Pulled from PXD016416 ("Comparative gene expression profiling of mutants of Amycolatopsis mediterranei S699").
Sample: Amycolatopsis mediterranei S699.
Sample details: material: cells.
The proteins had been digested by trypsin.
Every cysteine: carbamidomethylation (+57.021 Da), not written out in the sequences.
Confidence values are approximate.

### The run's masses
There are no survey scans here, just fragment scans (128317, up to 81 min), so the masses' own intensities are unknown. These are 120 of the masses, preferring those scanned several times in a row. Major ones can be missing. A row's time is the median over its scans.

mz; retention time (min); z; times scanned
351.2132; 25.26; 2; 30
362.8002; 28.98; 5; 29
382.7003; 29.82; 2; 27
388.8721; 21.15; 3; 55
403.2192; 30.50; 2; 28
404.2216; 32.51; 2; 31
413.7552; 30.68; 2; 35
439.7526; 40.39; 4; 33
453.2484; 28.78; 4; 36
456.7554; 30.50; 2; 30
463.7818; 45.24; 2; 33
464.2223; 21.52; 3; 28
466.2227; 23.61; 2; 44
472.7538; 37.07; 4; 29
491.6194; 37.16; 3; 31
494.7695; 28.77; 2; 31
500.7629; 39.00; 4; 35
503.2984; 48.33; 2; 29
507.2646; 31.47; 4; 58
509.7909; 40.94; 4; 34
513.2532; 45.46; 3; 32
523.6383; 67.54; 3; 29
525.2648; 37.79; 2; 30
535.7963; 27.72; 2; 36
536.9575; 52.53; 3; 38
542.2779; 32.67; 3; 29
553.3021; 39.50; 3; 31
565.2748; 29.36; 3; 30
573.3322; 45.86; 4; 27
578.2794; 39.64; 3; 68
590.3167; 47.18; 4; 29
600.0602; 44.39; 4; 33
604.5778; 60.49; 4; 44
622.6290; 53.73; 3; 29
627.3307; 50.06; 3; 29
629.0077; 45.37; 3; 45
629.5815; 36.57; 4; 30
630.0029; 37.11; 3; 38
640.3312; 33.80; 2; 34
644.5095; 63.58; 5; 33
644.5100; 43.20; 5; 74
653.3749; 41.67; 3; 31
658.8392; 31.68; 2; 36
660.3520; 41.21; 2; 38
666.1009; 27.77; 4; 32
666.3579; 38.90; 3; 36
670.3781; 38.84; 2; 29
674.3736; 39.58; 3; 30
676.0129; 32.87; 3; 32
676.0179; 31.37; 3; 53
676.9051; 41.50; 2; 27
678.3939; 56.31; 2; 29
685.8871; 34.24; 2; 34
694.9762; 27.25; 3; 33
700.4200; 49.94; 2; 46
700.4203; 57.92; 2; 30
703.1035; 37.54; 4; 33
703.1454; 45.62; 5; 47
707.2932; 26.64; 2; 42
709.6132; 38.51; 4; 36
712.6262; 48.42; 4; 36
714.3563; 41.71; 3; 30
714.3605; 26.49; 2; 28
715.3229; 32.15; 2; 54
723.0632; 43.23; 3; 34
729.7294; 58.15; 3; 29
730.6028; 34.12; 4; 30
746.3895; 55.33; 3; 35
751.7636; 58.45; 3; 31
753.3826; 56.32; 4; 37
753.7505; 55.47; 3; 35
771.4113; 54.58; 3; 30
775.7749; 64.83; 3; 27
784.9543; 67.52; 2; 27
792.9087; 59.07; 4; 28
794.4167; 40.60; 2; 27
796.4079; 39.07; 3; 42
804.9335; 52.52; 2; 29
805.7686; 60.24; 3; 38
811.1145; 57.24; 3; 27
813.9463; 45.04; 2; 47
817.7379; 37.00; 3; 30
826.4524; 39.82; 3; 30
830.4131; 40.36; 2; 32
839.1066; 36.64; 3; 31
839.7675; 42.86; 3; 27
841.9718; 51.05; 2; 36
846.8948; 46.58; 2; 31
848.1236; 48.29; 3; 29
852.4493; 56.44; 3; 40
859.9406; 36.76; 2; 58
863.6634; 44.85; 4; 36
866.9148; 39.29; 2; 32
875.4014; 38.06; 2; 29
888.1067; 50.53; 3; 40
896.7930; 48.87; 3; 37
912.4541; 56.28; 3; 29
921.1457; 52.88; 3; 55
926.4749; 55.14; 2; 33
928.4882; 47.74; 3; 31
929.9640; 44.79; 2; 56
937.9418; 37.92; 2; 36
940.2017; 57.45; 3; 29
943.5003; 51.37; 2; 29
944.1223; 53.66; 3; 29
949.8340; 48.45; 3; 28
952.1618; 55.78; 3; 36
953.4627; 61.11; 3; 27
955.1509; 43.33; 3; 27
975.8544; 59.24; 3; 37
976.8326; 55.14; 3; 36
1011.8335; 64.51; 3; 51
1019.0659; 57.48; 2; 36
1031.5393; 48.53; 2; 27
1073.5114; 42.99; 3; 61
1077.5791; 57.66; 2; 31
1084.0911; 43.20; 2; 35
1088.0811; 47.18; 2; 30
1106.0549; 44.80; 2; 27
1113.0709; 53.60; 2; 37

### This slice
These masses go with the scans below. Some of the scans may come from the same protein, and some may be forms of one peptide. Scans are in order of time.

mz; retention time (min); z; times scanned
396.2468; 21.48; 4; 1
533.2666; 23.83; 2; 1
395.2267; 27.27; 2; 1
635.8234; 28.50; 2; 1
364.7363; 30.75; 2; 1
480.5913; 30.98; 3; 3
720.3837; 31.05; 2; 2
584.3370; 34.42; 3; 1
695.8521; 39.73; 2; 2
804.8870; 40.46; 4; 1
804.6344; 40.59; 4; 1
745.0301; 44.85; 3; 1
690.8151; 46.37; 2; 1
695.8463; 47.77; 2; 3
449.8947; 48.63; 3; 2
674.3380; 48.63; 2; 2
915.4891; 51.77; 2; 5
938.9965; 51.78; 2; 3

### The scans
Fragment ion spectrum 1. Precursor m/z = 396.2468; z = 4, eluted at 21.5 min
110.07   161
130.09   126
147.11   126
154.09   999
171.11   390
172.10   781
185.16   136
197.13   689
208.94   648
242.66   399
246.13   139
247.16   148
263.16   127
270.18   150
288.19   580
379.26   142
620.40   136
Peptide call: no confident match

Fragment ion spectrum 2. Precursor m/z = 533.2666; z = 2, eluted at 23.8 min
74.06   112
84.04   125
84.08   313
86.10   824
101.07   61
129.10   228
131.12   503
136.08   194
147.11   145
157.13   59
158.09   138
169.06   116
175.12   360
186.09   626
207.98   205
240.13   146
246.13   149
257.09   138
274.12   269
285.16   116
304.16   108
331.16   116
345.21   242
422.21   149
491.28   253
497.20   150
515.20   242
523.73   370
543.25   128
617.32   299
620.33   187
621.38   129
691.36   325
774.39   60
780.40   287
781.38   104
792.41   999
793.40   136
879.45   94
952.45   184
Peptide call: LCTAESGTVK [99%]
Protein: Rieske 2Fe-2S family protein (RAM_38825, A0A9R0P4S6)
Ion assignments:
74.06   112 (imm T)
84.04   125 (imm E-H2O)
84.08   313 (imm K-NH3)
86.10   824 (imm L/I)
101.07   61 (?)
129.10   228 (y1-H2O)
131.12   503 (?)
136.08   194 (?)
147.11   145 (y1)
157.13   59 (?)
158.09   138 (?)
169.06   116 (?)
175.12   360 (?)
186.09   626 (?)
207.98   205 (?)
240.13   146 (?)
246.13   149 (a2)
257.09   138 (?)
274.12   269 (b2)
285.16   116 (?)
304.16   108 (?)
331.16   116 (?)
345.21   242 (?)
422.21   149 (?)
491.28   253 (y5)
497.20   150 (?)
515.20   242 (?)
523.73   370 (?)
543.25   128 (?)
617.32   299 (?)
620.33   187 (y6)
621.38   129 (?)
691.36   325 (y7)
774.39   60 (y8-H2O)
780.40   287 (?)
781.38   104 (?)
792.41   999 (y8)
793.40   136 (?)
879.45   94 (?)
952.45   184 (y9)

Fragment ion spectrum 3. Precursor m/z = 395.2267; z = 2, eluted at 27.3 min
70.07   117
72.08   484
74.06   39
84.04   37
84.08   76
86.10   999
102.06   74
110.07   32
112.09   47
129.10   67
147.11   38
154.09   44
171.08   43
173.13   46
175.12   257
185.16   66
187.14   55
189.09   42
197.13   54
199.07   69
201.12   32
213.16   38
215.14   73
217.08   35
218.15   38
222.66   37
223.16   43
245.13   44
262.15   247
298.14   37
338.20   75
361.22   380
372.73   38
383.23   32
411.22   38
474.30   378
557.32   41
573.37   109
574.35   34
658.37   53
Peptide call: ESVLVSR [99%]
Protein: Rieske 2Fe-2S family protein (RAM_38825, A0A9R0P4S6)
Ion assignments:
70.07   117 (?)
72.08   484 (imm V)
74.06   39 (?)
84.04   37 (imm E-H2O)
84.08   76 (?)
86.10   999 (imm L/I)
102.06   74 (a1)
110.07   32 (?)
112.09   47 (imm R-NH3)
129.10   67 (?)
147.11   38 (?)
154.09   44 (?)
171.08   43 (?)
173.13   46 (?)
175.12   257 (y1)
185.16   66 (internal VL-CO)
187.14   55 (?)
189.09   42 (a2)
197.13   54 (?)
199.07   69 (b2-H2O)
201.12   32 (?)
213.16   38 (internal VL)
215.14   73 (?)
217.08   35 (b2)
218.15   38 (?)
222.66   37 (?)
223.16   43 (?)
245.13   44 (y2-NH3)
262.15   247 (y2)
298.14   37 (b3-H2O)
338.20   75 (?)
361.22   380 (y3)
372.73   38 (?)
383.23   32 (?)
411.22   38 (b4-H2O)
474.30   378 (y4)
557.32   41 (?)
573.37   109 (y5)
574.35   34 (?)
658.37   53 (?)

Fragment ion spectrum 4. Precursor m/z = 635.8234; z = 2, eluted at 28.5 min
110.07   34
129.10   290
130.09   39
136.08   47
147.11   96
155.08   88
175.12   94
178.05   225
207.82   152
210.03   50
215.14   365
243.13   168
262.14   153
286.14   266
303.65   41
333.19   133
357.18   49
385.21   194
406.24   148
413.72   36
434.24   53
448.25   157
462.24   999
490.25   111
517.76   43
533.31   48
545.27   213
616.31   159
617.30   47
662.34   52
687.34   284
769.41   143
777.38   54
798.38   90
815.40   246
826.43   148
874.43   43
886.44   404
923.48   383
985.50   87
Peptide call: ADVVAQAAPDASR [99%]
Protein: Amidohydrolase (RAM_04595, A0A9R0NRR0)
Ion assignments:
110.07   34 (?)
129.10   290 (?)
130.09   39 (?)
136.08   47 (?)
147.11   96 (?)
155.08   88 (?)
175.12   94 (y1)
178.05   225 (?)
207.82   152 (?)
210.03   50 (?)
215.14   365 (?)
243.13   168 (?)
262.14   153 (?)
286.14   266 (b3)
303.65   41 (?)
333.19   133 (y3)
357.18   49 (?)
385.21   194 (b4)
406.24   148 (?)
413.72   36 (?)
434.24   53 (?)
448.25   157 (?)
462.24   999 (?)
490.25   111 (?)
517.76   43 (?)
533.31   48 (?)
545.27   213 (y5)
616.31   159 (y6)
617.30   47 (?)
662.34   52 (?)
687.34   284 (y7)
769.41   143 (?)
777.38   54 (?)
798.38   90 (y8-NH3)
815.40   246 (y8)
826.43   148 (?)
874.43   43 (?)
886.44   404 (y9)
923.48   383 (?)
985.50   87 (y10)

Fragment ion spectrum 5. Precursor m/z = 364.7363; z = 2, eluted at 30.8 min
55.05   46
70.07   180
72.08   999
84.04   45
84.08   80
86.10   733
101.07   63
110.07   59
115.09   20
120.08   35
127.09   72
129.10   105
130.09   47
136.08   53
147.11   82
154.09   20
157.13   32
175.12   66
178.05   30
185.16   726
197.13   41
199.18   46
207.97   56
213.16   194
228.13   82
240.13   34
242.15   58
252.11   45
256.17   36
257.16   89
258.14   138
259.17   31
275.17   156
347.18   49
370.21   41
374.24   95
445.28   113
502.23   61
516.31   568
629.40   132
Peptide call: VLAAVQK [99%]
Protein: LacI family transcriptional regulator (RAM_22340, A0A9R0NYG2)
Ion assignments:
55.05   46 (?)
70.07   180 (?)
72.08   999 (imm V)
84.04   45 (imm Q-NH3)
84.08   80 (imm K-NH3)
86.10   733 (imm L/I)
101.07   63 (imm Q)
110.07   59 (?)
115.09   20 (?)
120.08   35 (?)
127.09   72 (?)
129.10   105 (y1-H2O)
130.09   47 (y1-NH3)
136.08   53 (?)
147.11   82 (y1)
154.09   20 (?)
157.13   32 (?)
175.12   66 (?)
178.05   30 (?)
185.16   726 (a2)
197.13   41 (?)
199.18   46 (?)
207.97   56 (?)
213.16   194 (b2)
228.13   82 (internal VQ)
240.13   34 (?)
242.15   58 (internal AAV)
252.11   45 (?)
256.17   36 (internal LAA)
257.16   89 (y2-H2O)
258.14   138 (y2-NH3)
259.17   31 (?)
275.17   156 (y2)
347.18   49 (?)
370.21   41 (internal AAVQ)
374.24   95 (y3)
445.28   113 (y4)
502.23   61 (?)
516.31   568 (y5)
629.40   132 (y6)

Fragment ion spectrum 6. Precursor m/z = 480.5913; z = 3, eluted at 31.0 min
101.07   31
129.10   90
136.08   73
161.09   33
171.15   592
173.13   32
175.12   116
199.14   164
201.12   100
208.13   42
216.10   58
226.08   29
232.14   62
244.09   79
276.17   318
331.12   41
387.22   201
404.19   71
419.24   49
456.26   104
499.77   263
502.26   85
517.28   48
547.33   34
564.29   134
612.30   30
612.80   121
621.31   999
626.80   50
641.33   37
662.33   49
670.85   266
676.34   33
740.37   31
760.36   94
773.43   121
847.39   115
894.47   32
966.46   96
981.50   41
Peptide call: VVNESGPVRPETR [99%]
Protein: LacI family transcriptional regulator (RAM_22340, A0A9R0NYG2)
Ion assignments:
101.07   31 (?)
129.10   90 (?)
136.08   73 (?)
161.09   33 (?)
171.15   592 (a2)
173.13   32 (?)
175.12   116 (y1)
199.14   164 (b2)
201.12   100 (?)
208.13   42 (?)
216.10   58 (internal NE-CO)
226.08   29 (internal NE-H2O)
232.14   62 (?)
244.09   79 (internal NE)
276.17   318 (y2)
331.12   41 (internal NES)
387.22   201 (?)
404.19   71 (?)
419.24   49 (?)
456.26   104 (y8²⁺)
499.77   263 (y9²⁺)
502.26   85 (y4)
517.28   48 (?)
547.33   34 (?)
564.29   134 (y10²⁺)
612.30   30 (y11-H2O²⁺)
612.80   121 (y11-NH3²⁺)
621.31   999 (y11²⁺)
626.80   50 (?)
641.33   37 (y5-NH3)
662.33   49 (y12-NH3²⁺)
670.85   266 (y12²⁺)
676.34   33 (?)
740.37   31 (?)
760.36   94 (?)
773.43   121 (?)
847.39   115 (?)
894.47   32 (?)
966.46   96 (?)
981.50   41 (?)

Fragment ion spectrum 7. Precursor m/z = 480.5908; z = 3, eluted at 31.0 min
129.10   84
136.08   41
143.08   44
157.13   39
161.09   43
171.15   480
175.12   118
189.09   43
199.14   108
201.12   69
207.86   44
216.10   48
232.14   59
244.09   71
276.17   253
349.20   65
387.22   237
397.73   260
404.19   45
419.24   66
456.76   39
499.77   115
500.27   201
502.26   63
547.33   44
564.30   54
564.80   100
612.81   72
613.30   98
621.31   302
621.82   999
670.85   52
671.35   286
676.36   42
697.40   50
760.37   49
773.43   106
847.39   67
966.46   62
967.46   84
The same precursor as scan 6 and at about the same time. The peaks in common include scan 6's b2, y1, y2, y4, y9²⁺, y10²⁺, y11²⁺ and y12²⁺.
Peptide call: VVNESGPVRPETR [99%]
Protein: LacI family transcriptional regulator (RAM_22340, A0A9R0NYG2)
Ion assignments:
129.10   84 (?)
136.08   41 (?)
143.08   44 (?)
157.13   39 (?)
161.09   43 (?)
171.15   480 (a2)
175.12   118 (y1)
189.09   43 (?)
199.14   108 (b2)
201.12   69 (?)
207.86   44 (?)
216.10   48 (?)
232.14   59 (?)
244.09   71 (?)
276.17   253 (y2)
349.20   65 (?)
387.22   237 (?)
397.73   260 (?)
404.19   45 (?)
419.24   66 (?)
456.76   39 (?)
499.77   115 (y9²⁺)
500.27   201 (?)
502.26   63 (y4)
547.33   44 (?)
564.30   54 (y10²⁺)
564.80   100 (?)
612.81   72 (?)
613.30   98 (?)
621.31   302 (y11²⁺)
621.82   999 (?)
670.85   52 (y12²⁺)
671.35   286 (?)
676.36   42 (?)
697.40   50 (?)
760.37   49 (?)
773.43   106 (?)
847.39   67 (?)
966.46   62 (?)
967.46   84 (?)

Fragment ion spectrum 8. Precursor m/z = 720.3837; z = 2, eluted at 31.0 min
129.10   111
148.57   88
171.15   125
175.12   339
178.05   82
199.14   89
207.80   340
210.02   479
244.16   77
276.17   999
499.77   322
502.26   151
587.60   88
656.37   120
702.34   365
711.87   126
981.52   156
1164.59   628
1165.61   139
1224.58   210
The same neutral mass as scan 6, in a different charge state and at about the same time. Recurring here: that scan's b2, y1, y2, y4 and y9²⁺.
Peptide call: VVNESGPVRPETR [90%]
Protein: LacI family transcriptional regulator (RAM_22340, A0A9R0NYG2)
Ion assignments:
129.10   111 (?)
148.57   88 (?)
171.15   125 (a2)
175.12   339 (y1)
178.05   82 (?)
199.14   89 (b2)
207.80   340 (?)
210.02   479 (?)
244.16   77 (?)
276.17   999 (y2)
499.77   322 (y9²⁺)
502.26   151 (y4)
587.60   88 (?)
656.37   120 (?)
702.34   365 (?)
711.87   126 (precursor-NH3²⁺)
981.52   156 (y9-NH3)
1164.59   628 (b11)
1165.61   139 (?)
1224.58   210 (y11-NH3)

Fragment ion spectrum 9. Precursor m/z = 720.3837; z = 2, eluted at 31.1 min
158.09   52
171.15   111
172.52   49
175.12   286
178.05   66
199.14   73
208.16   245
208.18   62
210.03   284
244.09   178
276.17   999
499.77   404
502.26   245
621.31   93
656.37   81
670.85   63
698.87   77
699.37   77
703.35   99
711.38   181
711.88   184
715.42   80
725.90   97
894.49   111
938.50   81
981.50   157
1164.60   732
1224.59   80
Same precursor as scan 8 and at about the same time. Shared peaks include that scan's b2, b11, y1, y2, y4 and y9²⁺.
Peptide call: VVNESGPVRPETR [99%]
Protein: LacI family transcriptional regulator (RAM_22340, A0A9R0NYG2)
Ion assignments:
158.09   52 (y1-NH3)
171.15   111 (a2)
172.52   49 (?)
175.12   286 (y1)
178.05   66 (?)
199.14   73 (b2)
208.16   245 (?)
208.18   62 (?)
210.03   284 (?)
244.09   178 (internal NE)
276.17   999 (y2)
499.77   404 (y9²⁺)
502.26   245 (y4)
621.31   93 (y11²⁺)
656.37   81 (?)
670.85   63 (y12²⁺)
698.87   77 (?)
699.37   77 (?)
703.35   99 (?)
711.38   181 (precursor-H2O²⁺)
711.88   184 (precursor-H2O²⁺ iso1)
715.42   80 (?)
725.90   97 (?)
894.49   111 (?)
938.50   81 (b9)
981.50   157 (?)
1164.60   732 (b11)
1224.59   80 (y11-NH3)

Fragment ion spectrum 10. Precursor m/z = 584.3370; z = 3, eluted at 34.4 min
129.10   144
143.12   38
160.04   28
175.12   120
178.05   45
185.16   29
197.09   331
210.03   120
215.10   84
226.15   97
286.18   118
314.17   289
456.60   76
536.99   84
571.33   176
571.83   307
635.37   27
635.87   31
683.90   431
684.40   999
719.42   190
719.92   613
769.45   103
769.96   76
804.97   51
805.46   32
Peptide call: [Acetyl]-TAVAPKPIATRPYPAR [90%]
Protein: Cytochrome c oxidase subunit 1 (RAM_39710, A0A9R0UCY6)
Ion assignments:
129.10   144 (?)
143.12   38 (?)
160.04   28 (?)
175.12   120 (y1)
178.05   45 (?)
185.16   29 (?)
197.09   331 (b2-H2O)
210.03   120 (?)
215.10   84 (b2)
226.15   97 (?)
286.18   118 (a3)
314.17   289 (b3)
456.60   76 (?)
536.99   84 (?)
571.33   176 (y10²⁺)
571.83   307 (?)
635.37   27 (y11²⁺)
635.87   31 (y11²⁺ iso1)
683.90   431 (y12²⁺)
684.40   999 (?)
719.42   190 (y13²⁺)
719.92   613 (?)
769.45   103 (?)
769.96   76 (?)
804.97   51 (?)
805.46   32 (?)

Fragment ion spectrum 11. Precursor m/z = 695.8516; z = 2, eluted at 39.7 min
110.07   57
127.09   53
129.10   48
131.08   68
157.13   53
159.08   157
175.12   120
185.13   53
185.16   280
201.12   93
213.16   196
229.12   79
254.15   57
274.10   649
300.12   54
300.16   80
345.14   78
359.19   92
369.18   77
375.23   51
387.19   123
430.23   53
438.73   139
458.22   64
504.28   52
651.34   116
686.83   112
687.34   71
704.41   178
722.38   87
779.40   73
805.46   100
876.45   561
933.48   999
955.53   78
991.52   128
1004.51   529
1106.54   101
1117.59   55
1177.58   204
Peptide call: SADLAGPGAFETVR [99%]
Protein: Rieske 2Fe-2S family protein (RAM_38825, A0A9R0P4S6)
Ion assignments:
110.07   57 (?)
127.09   53 (?)
129.10   48 (?)
131.08   68 (a2)
157.13   53 (internal LA-CO)
159.08   157 (b2)
175.12   120 (y1)
185.13   53 (internal LA)
185.16   280 (?)
201.12   93 (internal TV)
213.16   196 (?)
229.12   79 (internal DL)
254.15   57 (?)
274.10   649 (b3)
300.12   54 (?)
300.16   80 (internal ADL)
345.14   78 (?)
359.19   92 (a4)
369.18   77 (b4-H2O)
375.23   51 (y3)
387.19   123 (b4)
430.23   53 (a5)
438.73   139 (y8²⁺)
458.22   64 (b5)
504.28   52 (y4)
651.34   116 (y5)
686.83   112 (?)
687.34   71 (precursor-NH3²⁺)
704.41   178 (?)
722.38   87 (y6)
779.40   73 (y7)
805.46   100 (?)
876.45   561 (y8)
933.48   999 (y9)
955.53   78 (?)
991.52   128 (?)
1004.51   529 (y10)
1106.54   101 (?)
1117.59   55 (y11)
1177.58   204 (?)

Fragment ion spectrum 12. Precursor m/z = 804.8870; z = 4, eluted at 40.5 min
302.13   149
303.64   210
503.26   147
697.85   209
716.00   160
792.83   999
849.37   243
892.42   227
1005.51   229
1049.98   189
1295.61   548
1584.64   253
Peptide call: VNSHAAPSQLLTEAVIPGDHSNDNASEQGEK isolated at M+1 [60%]
Protein: Cytochrome c oxidase subunit 1 (RAM_39710, A0A9R0UCY6), if the peptide is right
Ion assignments:
302.13   149 (internal TEA)
303.64   210 (?)
503.26   147 (b10²⁺)
697.85   209 (?)
716.00   160 (?)
792.83   999 (y15²⁺)
849.37   243 (y16²⁺)
892.42   227 (b9)
1005.51   229 (b10)
1049.98   189 (?)
1295.61   548 (?)
1584.64   253 (y15)

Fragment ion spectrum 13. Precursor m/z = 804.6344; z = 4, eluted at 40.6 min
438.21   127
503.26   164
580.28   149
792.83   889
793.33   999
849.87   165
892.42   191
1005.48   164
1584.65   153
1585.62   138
Peptide call: VNSHAAPSQLLTEAVIPGDHSNDNASEQGEK [60%]
Protein: Cytochrome c oxidase subunit 1 (RAM_39710, A0A9R0UCY6), if the peptide is right
Ion assignments:
438.21   127 (b4)
503.26   164 (b10²⁺)
580.28   149 (b6)
792.83   889 (y15²⁺)
793.33   999 (y15²⁺ iso1)
849.87   165 (?)
892.42   191 (b9)
1005.48   164 (?)
1584.65   153 (y15)
1585.62   138 (?)

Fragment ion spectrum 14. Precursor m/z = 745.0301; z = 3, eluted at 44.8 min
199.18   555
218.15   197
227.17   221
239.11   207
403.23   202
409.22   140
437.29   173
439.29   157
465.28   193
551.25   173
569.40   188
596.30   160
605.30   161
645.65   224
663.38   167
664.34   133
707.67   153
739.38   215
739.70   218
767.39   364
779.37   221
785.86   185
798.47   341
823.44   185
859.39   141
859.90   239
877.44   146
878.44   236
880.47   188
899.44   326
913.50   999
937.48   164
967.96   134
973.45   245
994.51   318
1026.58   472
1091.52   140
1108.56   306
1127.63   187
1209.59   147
Peptide call: no confident match

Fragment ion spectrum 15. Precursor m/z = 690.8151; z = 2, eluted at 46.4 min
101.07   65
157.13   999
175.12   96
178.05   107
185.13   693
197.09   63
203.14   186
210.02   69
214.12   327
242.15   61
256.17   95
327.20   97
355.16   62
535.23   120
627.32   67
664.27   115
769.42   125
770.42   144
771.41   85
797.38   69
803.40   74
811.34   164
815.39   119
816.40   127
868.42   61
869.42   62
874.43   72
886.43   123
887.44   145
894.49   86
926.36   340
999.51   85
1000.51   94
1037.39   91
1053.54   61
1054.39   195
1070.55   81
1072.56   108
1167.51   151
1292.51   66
Peptide call: VNLQDFEACER [99%]
Protein: Rieske 2Fe-2S family protein (RAM_38825, A0A9R0P4S6)
Ion assignments:
101.07   65 (imm Q)
157.13   999 (?)
175.12   96 (y1)
178.05   107 (?)
185.13   693 (?)
197.09   63 (b2-NH3)
203.14   186 (?)
210.02   69 (?)
214.12   327 (b2)
242.15   61 (?)
256.17   95 (?)
327.20   97 (b3)
355.16   62 (?)
535.23   120 (y4)
627.32   67 (?)
664.27   115 (y5)
769.42   125 (?)
770.42   144 (?)
771.41   85 (?)
797.38   69 (?)
803.40   74 (?)
811.34   164 (y6)
815.39   119 (?)
816.40   127 (?)
868.42   61 (?)
869.42   62 (?)
874.43   72 (?)
886.43   123 (?)
887.44   145 (?)
894.49   86 (?)
926.36   340 (y7)
999.51   85 (?)
1000.51   94 (?)
1037.39   91 (y8-NH3)
1053.54   61 (?)
1054.39   195 (?)
1070.55   81 (?)
1072.56   108 (?)
1167.51   151 (y9)
1292.51   66 (?)

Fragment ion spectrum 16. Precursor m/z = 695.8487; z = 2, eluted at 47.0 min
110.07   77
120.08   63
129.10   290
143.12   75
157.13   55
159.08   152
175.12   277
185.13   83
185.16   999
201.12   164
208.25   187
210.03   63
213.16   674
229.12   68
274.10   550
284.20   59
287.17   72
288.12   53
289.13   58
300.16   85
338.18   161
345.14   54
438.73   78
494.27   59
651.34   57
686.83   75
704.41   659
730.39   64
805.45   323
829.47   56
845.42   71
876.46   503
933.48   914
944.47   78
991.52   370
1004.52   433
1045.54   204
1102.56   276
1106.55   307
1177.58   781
Same precursor as scan 11, but 7 min later. Shared peaks include scan 11's b2, b3, y1, y5, y8, y8²⁺, y9 and y10.
Peptide call: SADLAGPGAFETVR [90%]
Protein: Rieske 2Fe-2S family protein (RAM_38825, A0A9R0P4S6)
Ion assignments:
110.07   77 (?)
120.08   63 (imm F)
129.10   290 (?)
143.12   75 (?)
157.13   55 (?)
159.08   152 (b2)
175.12   277 (y1)
185.13   83 (?)
185.16   999 (?)
201.12   164 (?)
208.25   187 (?)
210.03   63 (?)
213.16   674 (?)
229.12   68 (?)
274.10   550 (b3)
284.20   59 (?)
287.17   72 (?)
288.12   53 (?)
289.13   58 (?)
300.16   85 (internal ADL)
338.18   161 (?)
345.14   54 (?)
438.73   78 (y8²⁺)
494.27   59 (?)
651.34   57 (y5)
686.83   75 (?)
704.41   659 (?)
730.39   64 (?)
805.45   323 (?)
829.47   56 (?)
845.42   71 (?)
876.46   503 (y8)
933.48   914 (y9)
944.47   78 (?)
991.52   370 (?)
1004.52   433 (y10)
1045.54   204 (?)
1102.56   276 (?)
1106.55   307 (?)
1177.58   781 (?)
Probably co-isolated: VLADGETPIGVYR, 2+, precursor 695.37. Ions: b2 213.16, b3 284.20, y2 338.18, y4 494.27, y6 704.41, y7 805.45, y9 991.52, y10 1106.55, y11 1177.58

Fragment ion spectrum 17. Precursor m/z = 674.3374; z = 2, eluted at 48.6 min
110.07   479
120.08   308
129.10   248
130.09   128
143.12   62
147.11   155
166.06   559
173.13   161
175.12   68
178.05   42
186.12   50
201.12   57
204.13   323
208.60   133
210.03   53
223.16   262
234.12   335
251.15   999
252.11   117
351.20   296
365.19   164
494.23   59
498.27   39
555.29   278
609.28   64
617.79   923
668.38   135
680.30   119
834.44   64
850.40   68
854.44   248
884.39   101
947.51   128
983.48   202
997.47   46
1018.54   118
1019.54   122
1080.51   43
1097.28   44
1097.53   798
Peptide call: IHNEGEIGFFGK [99%]
Protein: Cytochrome c oxidase subunit 1 (RAM_39710, A0A9R0UCY6)
Ion assignments:
110.07   479 (imm H)
120.08   308 (imm F)
129.10   248 (y1-H2O)
130.09   128 (y1-NH3)
143.12   62 (?)
147.11   155 (y1)
166.06   559 (?)
173.13   161 (?)
175.12   68 (?)
178.05   42 (?)
186.12   50 (y2-H2O)
201.12   57 (?)
204.13   323 (y2)
208.60   133 (?)
210.03   53 (?)
223.16   262 (a2)
234.12   335 (?)
251.15   999 (b2)
252.11   117 (internal HN)
351.20   296 (y3)
365.19   164 (b3)
494.23   59 (b4)
498.27   39 (y4)
555.29   278 (y5)
609.28   64 (y11-NH3²⁺)
617.79   923 (y11²⁺)
668.38   135 (y6)
680.30   119 (b6)
834.44   64 (?)
850.40   68 (b8)
854.44   248 (y8)
884.39   101 (?)
947.51   128 (?)
983.48   202 (y9)
997.47   46 (b9)
1018.54   118 (?)
1019.54   122 (?)
1080.51   43 (y10-NH3)
1097.28   44 (?)
1097.53   798 (y10)

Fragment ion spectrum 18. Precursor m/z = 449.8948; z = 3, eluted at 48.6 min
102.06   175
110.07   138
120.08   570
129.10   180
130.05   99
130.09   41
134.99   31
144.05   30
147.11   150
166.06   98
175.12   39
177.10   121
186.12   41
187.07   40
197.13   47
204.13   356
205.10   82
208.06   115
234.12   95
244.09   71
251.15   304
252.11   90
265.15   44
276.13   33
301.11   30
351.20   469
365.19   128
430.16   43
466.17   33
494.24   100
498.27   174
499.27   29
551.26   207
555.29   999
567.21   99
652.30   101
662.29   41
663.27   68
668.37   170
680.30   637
Same neutral mass as scan 17, in a different charge state and at about the same time. Recurring here: scan 17's b4, b6, y1, y2, y3, y4, y5 and y6.
Peptide call: IHNEGEIGFFGK [99%]
Protein: Cytochrome c oxidase subunit 1 (RAM_39710, A0A9R0UCY6)
Ion assignments:
102.06   175 (imm E)
110.07   138 (imm H)
120.08   570 (imm F)
129.10   180 (y1-H2O)
130.05   99 (?)
130.09   41 (y1-NH3)
134.99   31 (?)
144.05   30 (?)
147.11   150 (y1)
166.06   98 (?)
175.12   39 (?)
177.10   121 (internal GF-CO)
186.12   41 (y2-H2O)
187.07   40 (internal EG)
197.13   47 (?)
204.13   356 (y2)
205.10   82 (internal GF)
208.06   115 (?)
234.12   95 (?)
244.09   71 (internal NE)
251.15   304 (b2)
252.11   90 (internal HN)
265.15   44 (?)
276.13   33 (b5²⁺)
301.11   30 (internal NEG)
351.20   469 (y3)
365.19   128 (b3)
430.16   43 (internal NEGE)
466.17   33 (?)
494.24   100 (b4)
498.27   174 (y4)
499.27   29 (?)
551.26   207 (b5)
555.29   999 (y5)
567.21   99 (?)
652.30   101 (a6)
662.29   41 (b6-H2O)
663.27   68 (b6-NH3)
668.37   170 (y6)
680.30   637 (b6)

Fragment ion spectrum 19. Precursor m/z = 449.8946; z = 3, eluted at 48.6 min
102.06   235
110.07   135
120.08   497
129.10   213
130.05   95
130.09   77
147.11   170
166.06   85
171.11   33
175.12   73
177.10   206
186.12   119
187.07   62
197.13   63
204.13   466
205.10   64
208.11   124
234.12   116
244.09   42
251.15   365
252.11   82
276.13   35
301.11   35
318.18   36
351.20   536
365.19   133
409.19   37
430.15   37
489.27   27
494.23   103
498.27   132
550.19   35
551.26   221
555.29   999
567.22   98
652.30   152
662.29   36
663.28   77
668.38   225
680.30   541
Same precursor as scan 18 and at about the same time. The peaks in common include that scan's b5²⁺, b6, y1, y2, y3, y4, y5 and y6.
Peptide call: IHNEGEIGFFGK [99%]
Protein: Cytochrome c oxidase subunit 1 (RAM_39710, A0A9R0UCY6)
Ion assignments:
102.06   235 (imm E)
110.07   135 (imm H)
120.08   497 (imm F)
129.10   213 (y1-H2O)
130.05   95 (?)
130.09   77 (y1-NH3)
147.11   170 (y1)
166.06   85 (?)
171.11   33 (internal IG)
175.12   73 (?)
177.10   206 (internal GF-CO)
186.12   119 (y2-H2O)
187.07   62 (internal EG)
197.13   63 (?)
204.13   466 (y2)
205.10   64 (internal GF)
208.11   124 (?)
234.12   116 (?)
244.09   42 (internal NE)
251.15   365 (b2)
252.11   82 (internal HN)
276.13   35 (b5²⁺)
301.11   35 (internal NEG)
318.18   36 (internal IGF)
351.20   536 (y3)
365.19   133 (b3)
409.19   37 (?)
430.15   37 (internal NEGE)
489.27   27 (?)
494.23   103 (b4)
498.27   132 (y4)
550.19   35 (?)
551.26   221 (b5)
555.29   999 (y5)
567.22   98 (?)
652.30   152 (a6)
662.29   36 (b6-H2O)
663.28   77 (b6-NH3)
668.38   225 (y6)
680.30   541 (b6)

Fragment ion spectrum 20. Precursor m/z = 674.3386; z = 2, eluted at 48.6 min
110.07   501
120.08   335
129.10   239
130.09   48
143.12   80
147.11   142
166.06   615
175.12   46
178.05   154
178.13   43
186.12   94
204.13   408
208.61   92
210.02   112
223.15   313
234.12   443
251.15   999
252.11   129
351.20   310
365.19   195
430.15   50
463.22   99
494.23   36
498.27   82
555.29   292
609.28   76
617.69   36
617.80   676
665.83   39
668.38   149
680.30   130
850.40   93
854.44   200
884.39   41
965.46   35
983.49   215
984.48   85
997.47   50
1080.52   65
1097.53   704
The same neutral mass as scan 18, in a different charge state and at about the same time. The peaks in common include scan 18's b4, b6, y1, y2, y3, y4, y5 and y6.
Peptide call: IHNEGEIGFFGK [99%]
Protein: Cytochrome c oxidase subunit 1 (RAM_39710, A0A9R0UCY6)
Ion assignments:
110.07   501 (imm H)
120.08   335 (imm F)
129.10   239 (y1-H2O)
130.09   48 (y1-NH3)
143.12   80 (?)
147.11   142 (y1)
166.06   615 (?)
175.12   46 (?)
178.05   154 (?)
178.13   43 (?)
186.12   94 (y2-H2O)
204.13   408 (y2)
208.61   92 (?)
210.02   112 (?)
223.15   313 (a2)
234.12   443 (?)
251.15   999 (b2)
252.11   129 (internal HN)
351.20   310 (y3)
365.19   195 (b3)
430.15   50 (internal NEGE)
463.22   99 (?)
494.23   36 (b4)
498.27   82 (y4)
555.29   292 (y5)
609.28   76 (y11-NH3²⁺)
617.69   36 (?)
617.80   676 (y11²⁺)
665.83   39 (precursor-NH3²⁺)
668.38   149 (y6)
680.30   130 (b6)
850.40   93 (b8)
854.44   200 (y8)
884.39   41 (?)
965.46   35 (?)
983.49   215 (y9)
984.48   85 (?)
997.47   50 (b9)
1080.52   65 (?)
1097.53   704 (y10)

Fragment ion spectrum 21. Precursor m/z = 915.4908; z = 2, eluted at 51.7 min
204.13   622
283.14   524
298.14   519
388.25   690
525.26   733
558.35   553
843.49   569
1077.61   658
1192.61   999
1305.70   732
Peptide call: LGGPAEIDAYGIDGLALGK [90%]
Protein: Rieske 2Fe-2S family protein (RAM_38825, A0A9R0P4S6)
Ion assignments:
204.13   622 (y2)
283.14   524 (internal GGPA)
298.14   519 (internal PAE)
388.25   690 (y4)
525.26   733 (b6)
558.35   553 (y6)
843.49   569 (y9)
1077.61   658 (?)
1192.61   999 (y12)
1305.70   732 (y13)

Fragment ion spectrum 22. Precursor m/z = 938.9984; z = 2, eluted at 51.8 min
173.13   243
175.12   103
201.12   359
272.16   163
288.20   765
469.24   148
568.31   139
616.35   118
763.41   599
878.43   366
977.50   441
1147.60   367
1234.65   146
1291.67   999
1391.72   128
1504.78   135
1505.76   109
Peptide call: SLATGGVGSGIVDFGGVDLR [90%]
Protein: Alpha/beta hydrolase (RAM_03055, A0A9R0U616)
Ion assignments:
173.13   243 (a2)
175.12   103 (y1)
201.12   359 (b2)
272.16   163 (b3)
288.20   765 (y2)
469.24   148 (b6-H2O)
568.31   139 (b7-H2O)
616.35   118 (y6)
763.41   599 (y7)
878.43   366 (y8)
977.50   441 (y9)
1147.60   367 (y11)
1234.65   146 (y12)
1291.67   999 (y13)
1391.72   128 (?)
1504.78   135 (y16)
1505.76   109 (?)

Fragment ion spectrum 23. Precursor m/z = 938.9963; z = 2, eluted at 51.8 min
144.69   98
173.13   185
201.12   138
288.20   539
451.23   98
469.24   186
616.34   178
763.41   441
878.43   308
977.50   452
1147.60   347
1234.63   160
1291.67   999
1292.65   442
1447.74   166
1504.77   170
The same precursor as scan 22 and at about the same time. The peaks in common include scan 22's y6, y7, y8, y9, y11, y12, y13 and y16.
Peptide call: SLATGGVGSGIVDFGGVDLR [99%]
Protein: Alpha/beta hydrolase (RAM_03055, A0A9R0U616)
Ion assignments:
144.69   98 (?)
173.13   185 (a2)
201.12   138 (b2)
288.20   539 (y2)
451.23   98 (?)
469.24   186 (b6-H2O)
616.34   178 (y6)
763.41   441 (y7)
878.43   308 (y8)
977.50   452 (y9)
1147.60   347 (y11)
1234.63   160 (y12)
1291.67   999 (y13)
1292.65   442 (?)
1447.74   166 (y15)
1504.77   170 (y16)

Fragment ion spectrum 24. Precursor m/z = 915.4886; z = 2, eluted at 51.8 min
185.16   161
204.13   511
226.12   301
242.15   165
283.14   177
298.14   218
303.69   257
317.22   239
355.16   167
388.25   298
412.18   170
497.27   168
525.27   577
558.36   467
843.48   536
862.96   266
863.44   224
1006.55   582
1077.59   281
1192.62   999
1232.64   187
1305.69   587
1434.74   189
The same precursor as scan 21 and at about the same time. The peaks in common include scan 21's b6, y2, y4, y6, y9, y12 and y13.
Peptide call: LGGPAEIDAYGIDGLALGK [99%]
Protein: Rieske 2Fe-2S family protein (RAM_38825, A0A9R0P4S6)
Ion assignments:
185.16   161 (?)
204.13   511 (y2)
226.12   301 (internal GPA)
242.15   165 (internal GLA)
283.14   177 (internal GGPA)
298.14   218 (internal PAE)
303.69   257 (?)
317.22   239 (y3)
355.16   167 (internal GPAE)
388.25   298 (y4)
412.18   170 (?)
497.27   168 (a6)
525.27   577 (b6)
558.36   467 (y6)
843.48   536 (y9)
862.96   266 (?)
863.44   224 (?)
1006.55   582 (y10)
1077.59   281 (y11)
1192.62   999 (y12)
1232.64   187 (?)
1305.69   587 (y13)
1434.74   189 (y14)

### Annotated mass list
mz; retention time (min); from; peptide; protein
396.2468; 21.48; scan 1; no label; -
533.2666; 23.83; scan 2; LCTAESGTVK; Rieske 2Fe-2S family protein (A0A9R0P4S6)
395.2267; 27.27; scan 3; ESVLVSR; Rieske 2Fe-2S family protein (A0A9R0P4S6)
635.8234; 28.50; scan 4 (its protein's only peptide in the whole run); ADVVAQAAPDASR; Amidohydrolase (A0A9R0NRR0) (rests on one peptide)
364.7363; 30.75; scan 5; VLAAVQK; LacI family transcriptional regulator (A0A9R0NYG2)
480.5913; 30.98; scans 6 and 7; VVNESGPVRPETR; LacI family transcriptional regulator (A0A9R0NYG2)
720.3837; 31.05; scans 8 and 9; VVNESGPVRPETR; LacI family transcriptional regulator (A0A9R0NYG2)
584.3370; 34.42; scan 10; [Acetyl]-TAVAPKPIATRPYPAR; Cytochrome c oxidase subunit 1 (A0A9R0UCY6)
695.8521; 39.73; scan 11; SADLAGPGAFETVR; Rieske 2Fe-2S family protein (A0A9R0P4S6)
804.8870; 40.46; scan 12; VNSHAAPSQLLTEAVIPGDHSNDNASEQGEK isolated at M+1 (uncertain); Cytochrome c oxidase subunit 1 (A0A9R0UCY6), if the peptide is right
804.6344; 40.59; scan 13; VNSHAAPSQLLTEAVIPGDHSNDNASEQGEK (uncertain); Cytochrome c oxidase subunit 1 (A0A9R0UCY6), if the peptide is right
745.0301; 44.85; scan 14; no label; -
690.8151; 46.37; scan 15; VNLQDFEACER; Rieske 2Fe-2S family protein (A0A9R0P4S6)
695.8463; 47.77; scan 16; SADLAGPGAFETVR; Rieske 2Fe-2S family protein (A0A9R0P4S6)
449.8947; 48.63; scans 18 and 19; IHNEGEIGFFGK; Cytochrome c oxidase subunit 1 (A0A9R0UCY6)
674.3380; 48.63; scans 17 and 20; IHNEGEIGFFGK; Cytochrome c oxidase subunit 1 (A0A9R0UCY6)
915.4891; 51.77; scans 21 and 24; LGGPAEIDAYGIDGLALGK; Rieske 2Fe-2S family protein (A0A9R0P4S6)
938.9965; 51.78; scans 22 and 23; SLATGGVGSGIVDFGGVDLR; Alpha/beta hydrolase (A0A9R0U616)

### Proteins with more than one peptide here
- Scans 2, 3, 11, 15, 16, 21 and 24: 5 peptides of Rieske 2Fe-2S family protein (RAM_38825, A0A9R0P4S6). These scans cover residues 43-56, 60-66, 86-95, 167-185 and 327-337 of its 373 residues.
- Scans 5, 6, 7, 8 and 9: 2 peptides of LacI family transcriptional regulator (RAM_22340, A0A9R0NYG2). These scans cover residues 39-51 and 54-60 of its 346 residues.
- Scans 10, 17, 18, 19 and 20: 2 peptides of Cytochrome c oxidase subunit 1 (RAM_39710, A0A9R0UCY6). These scans cover residues 2-17 and 551-562 of its 595 residues. Scans 12 and 13 may belong here too.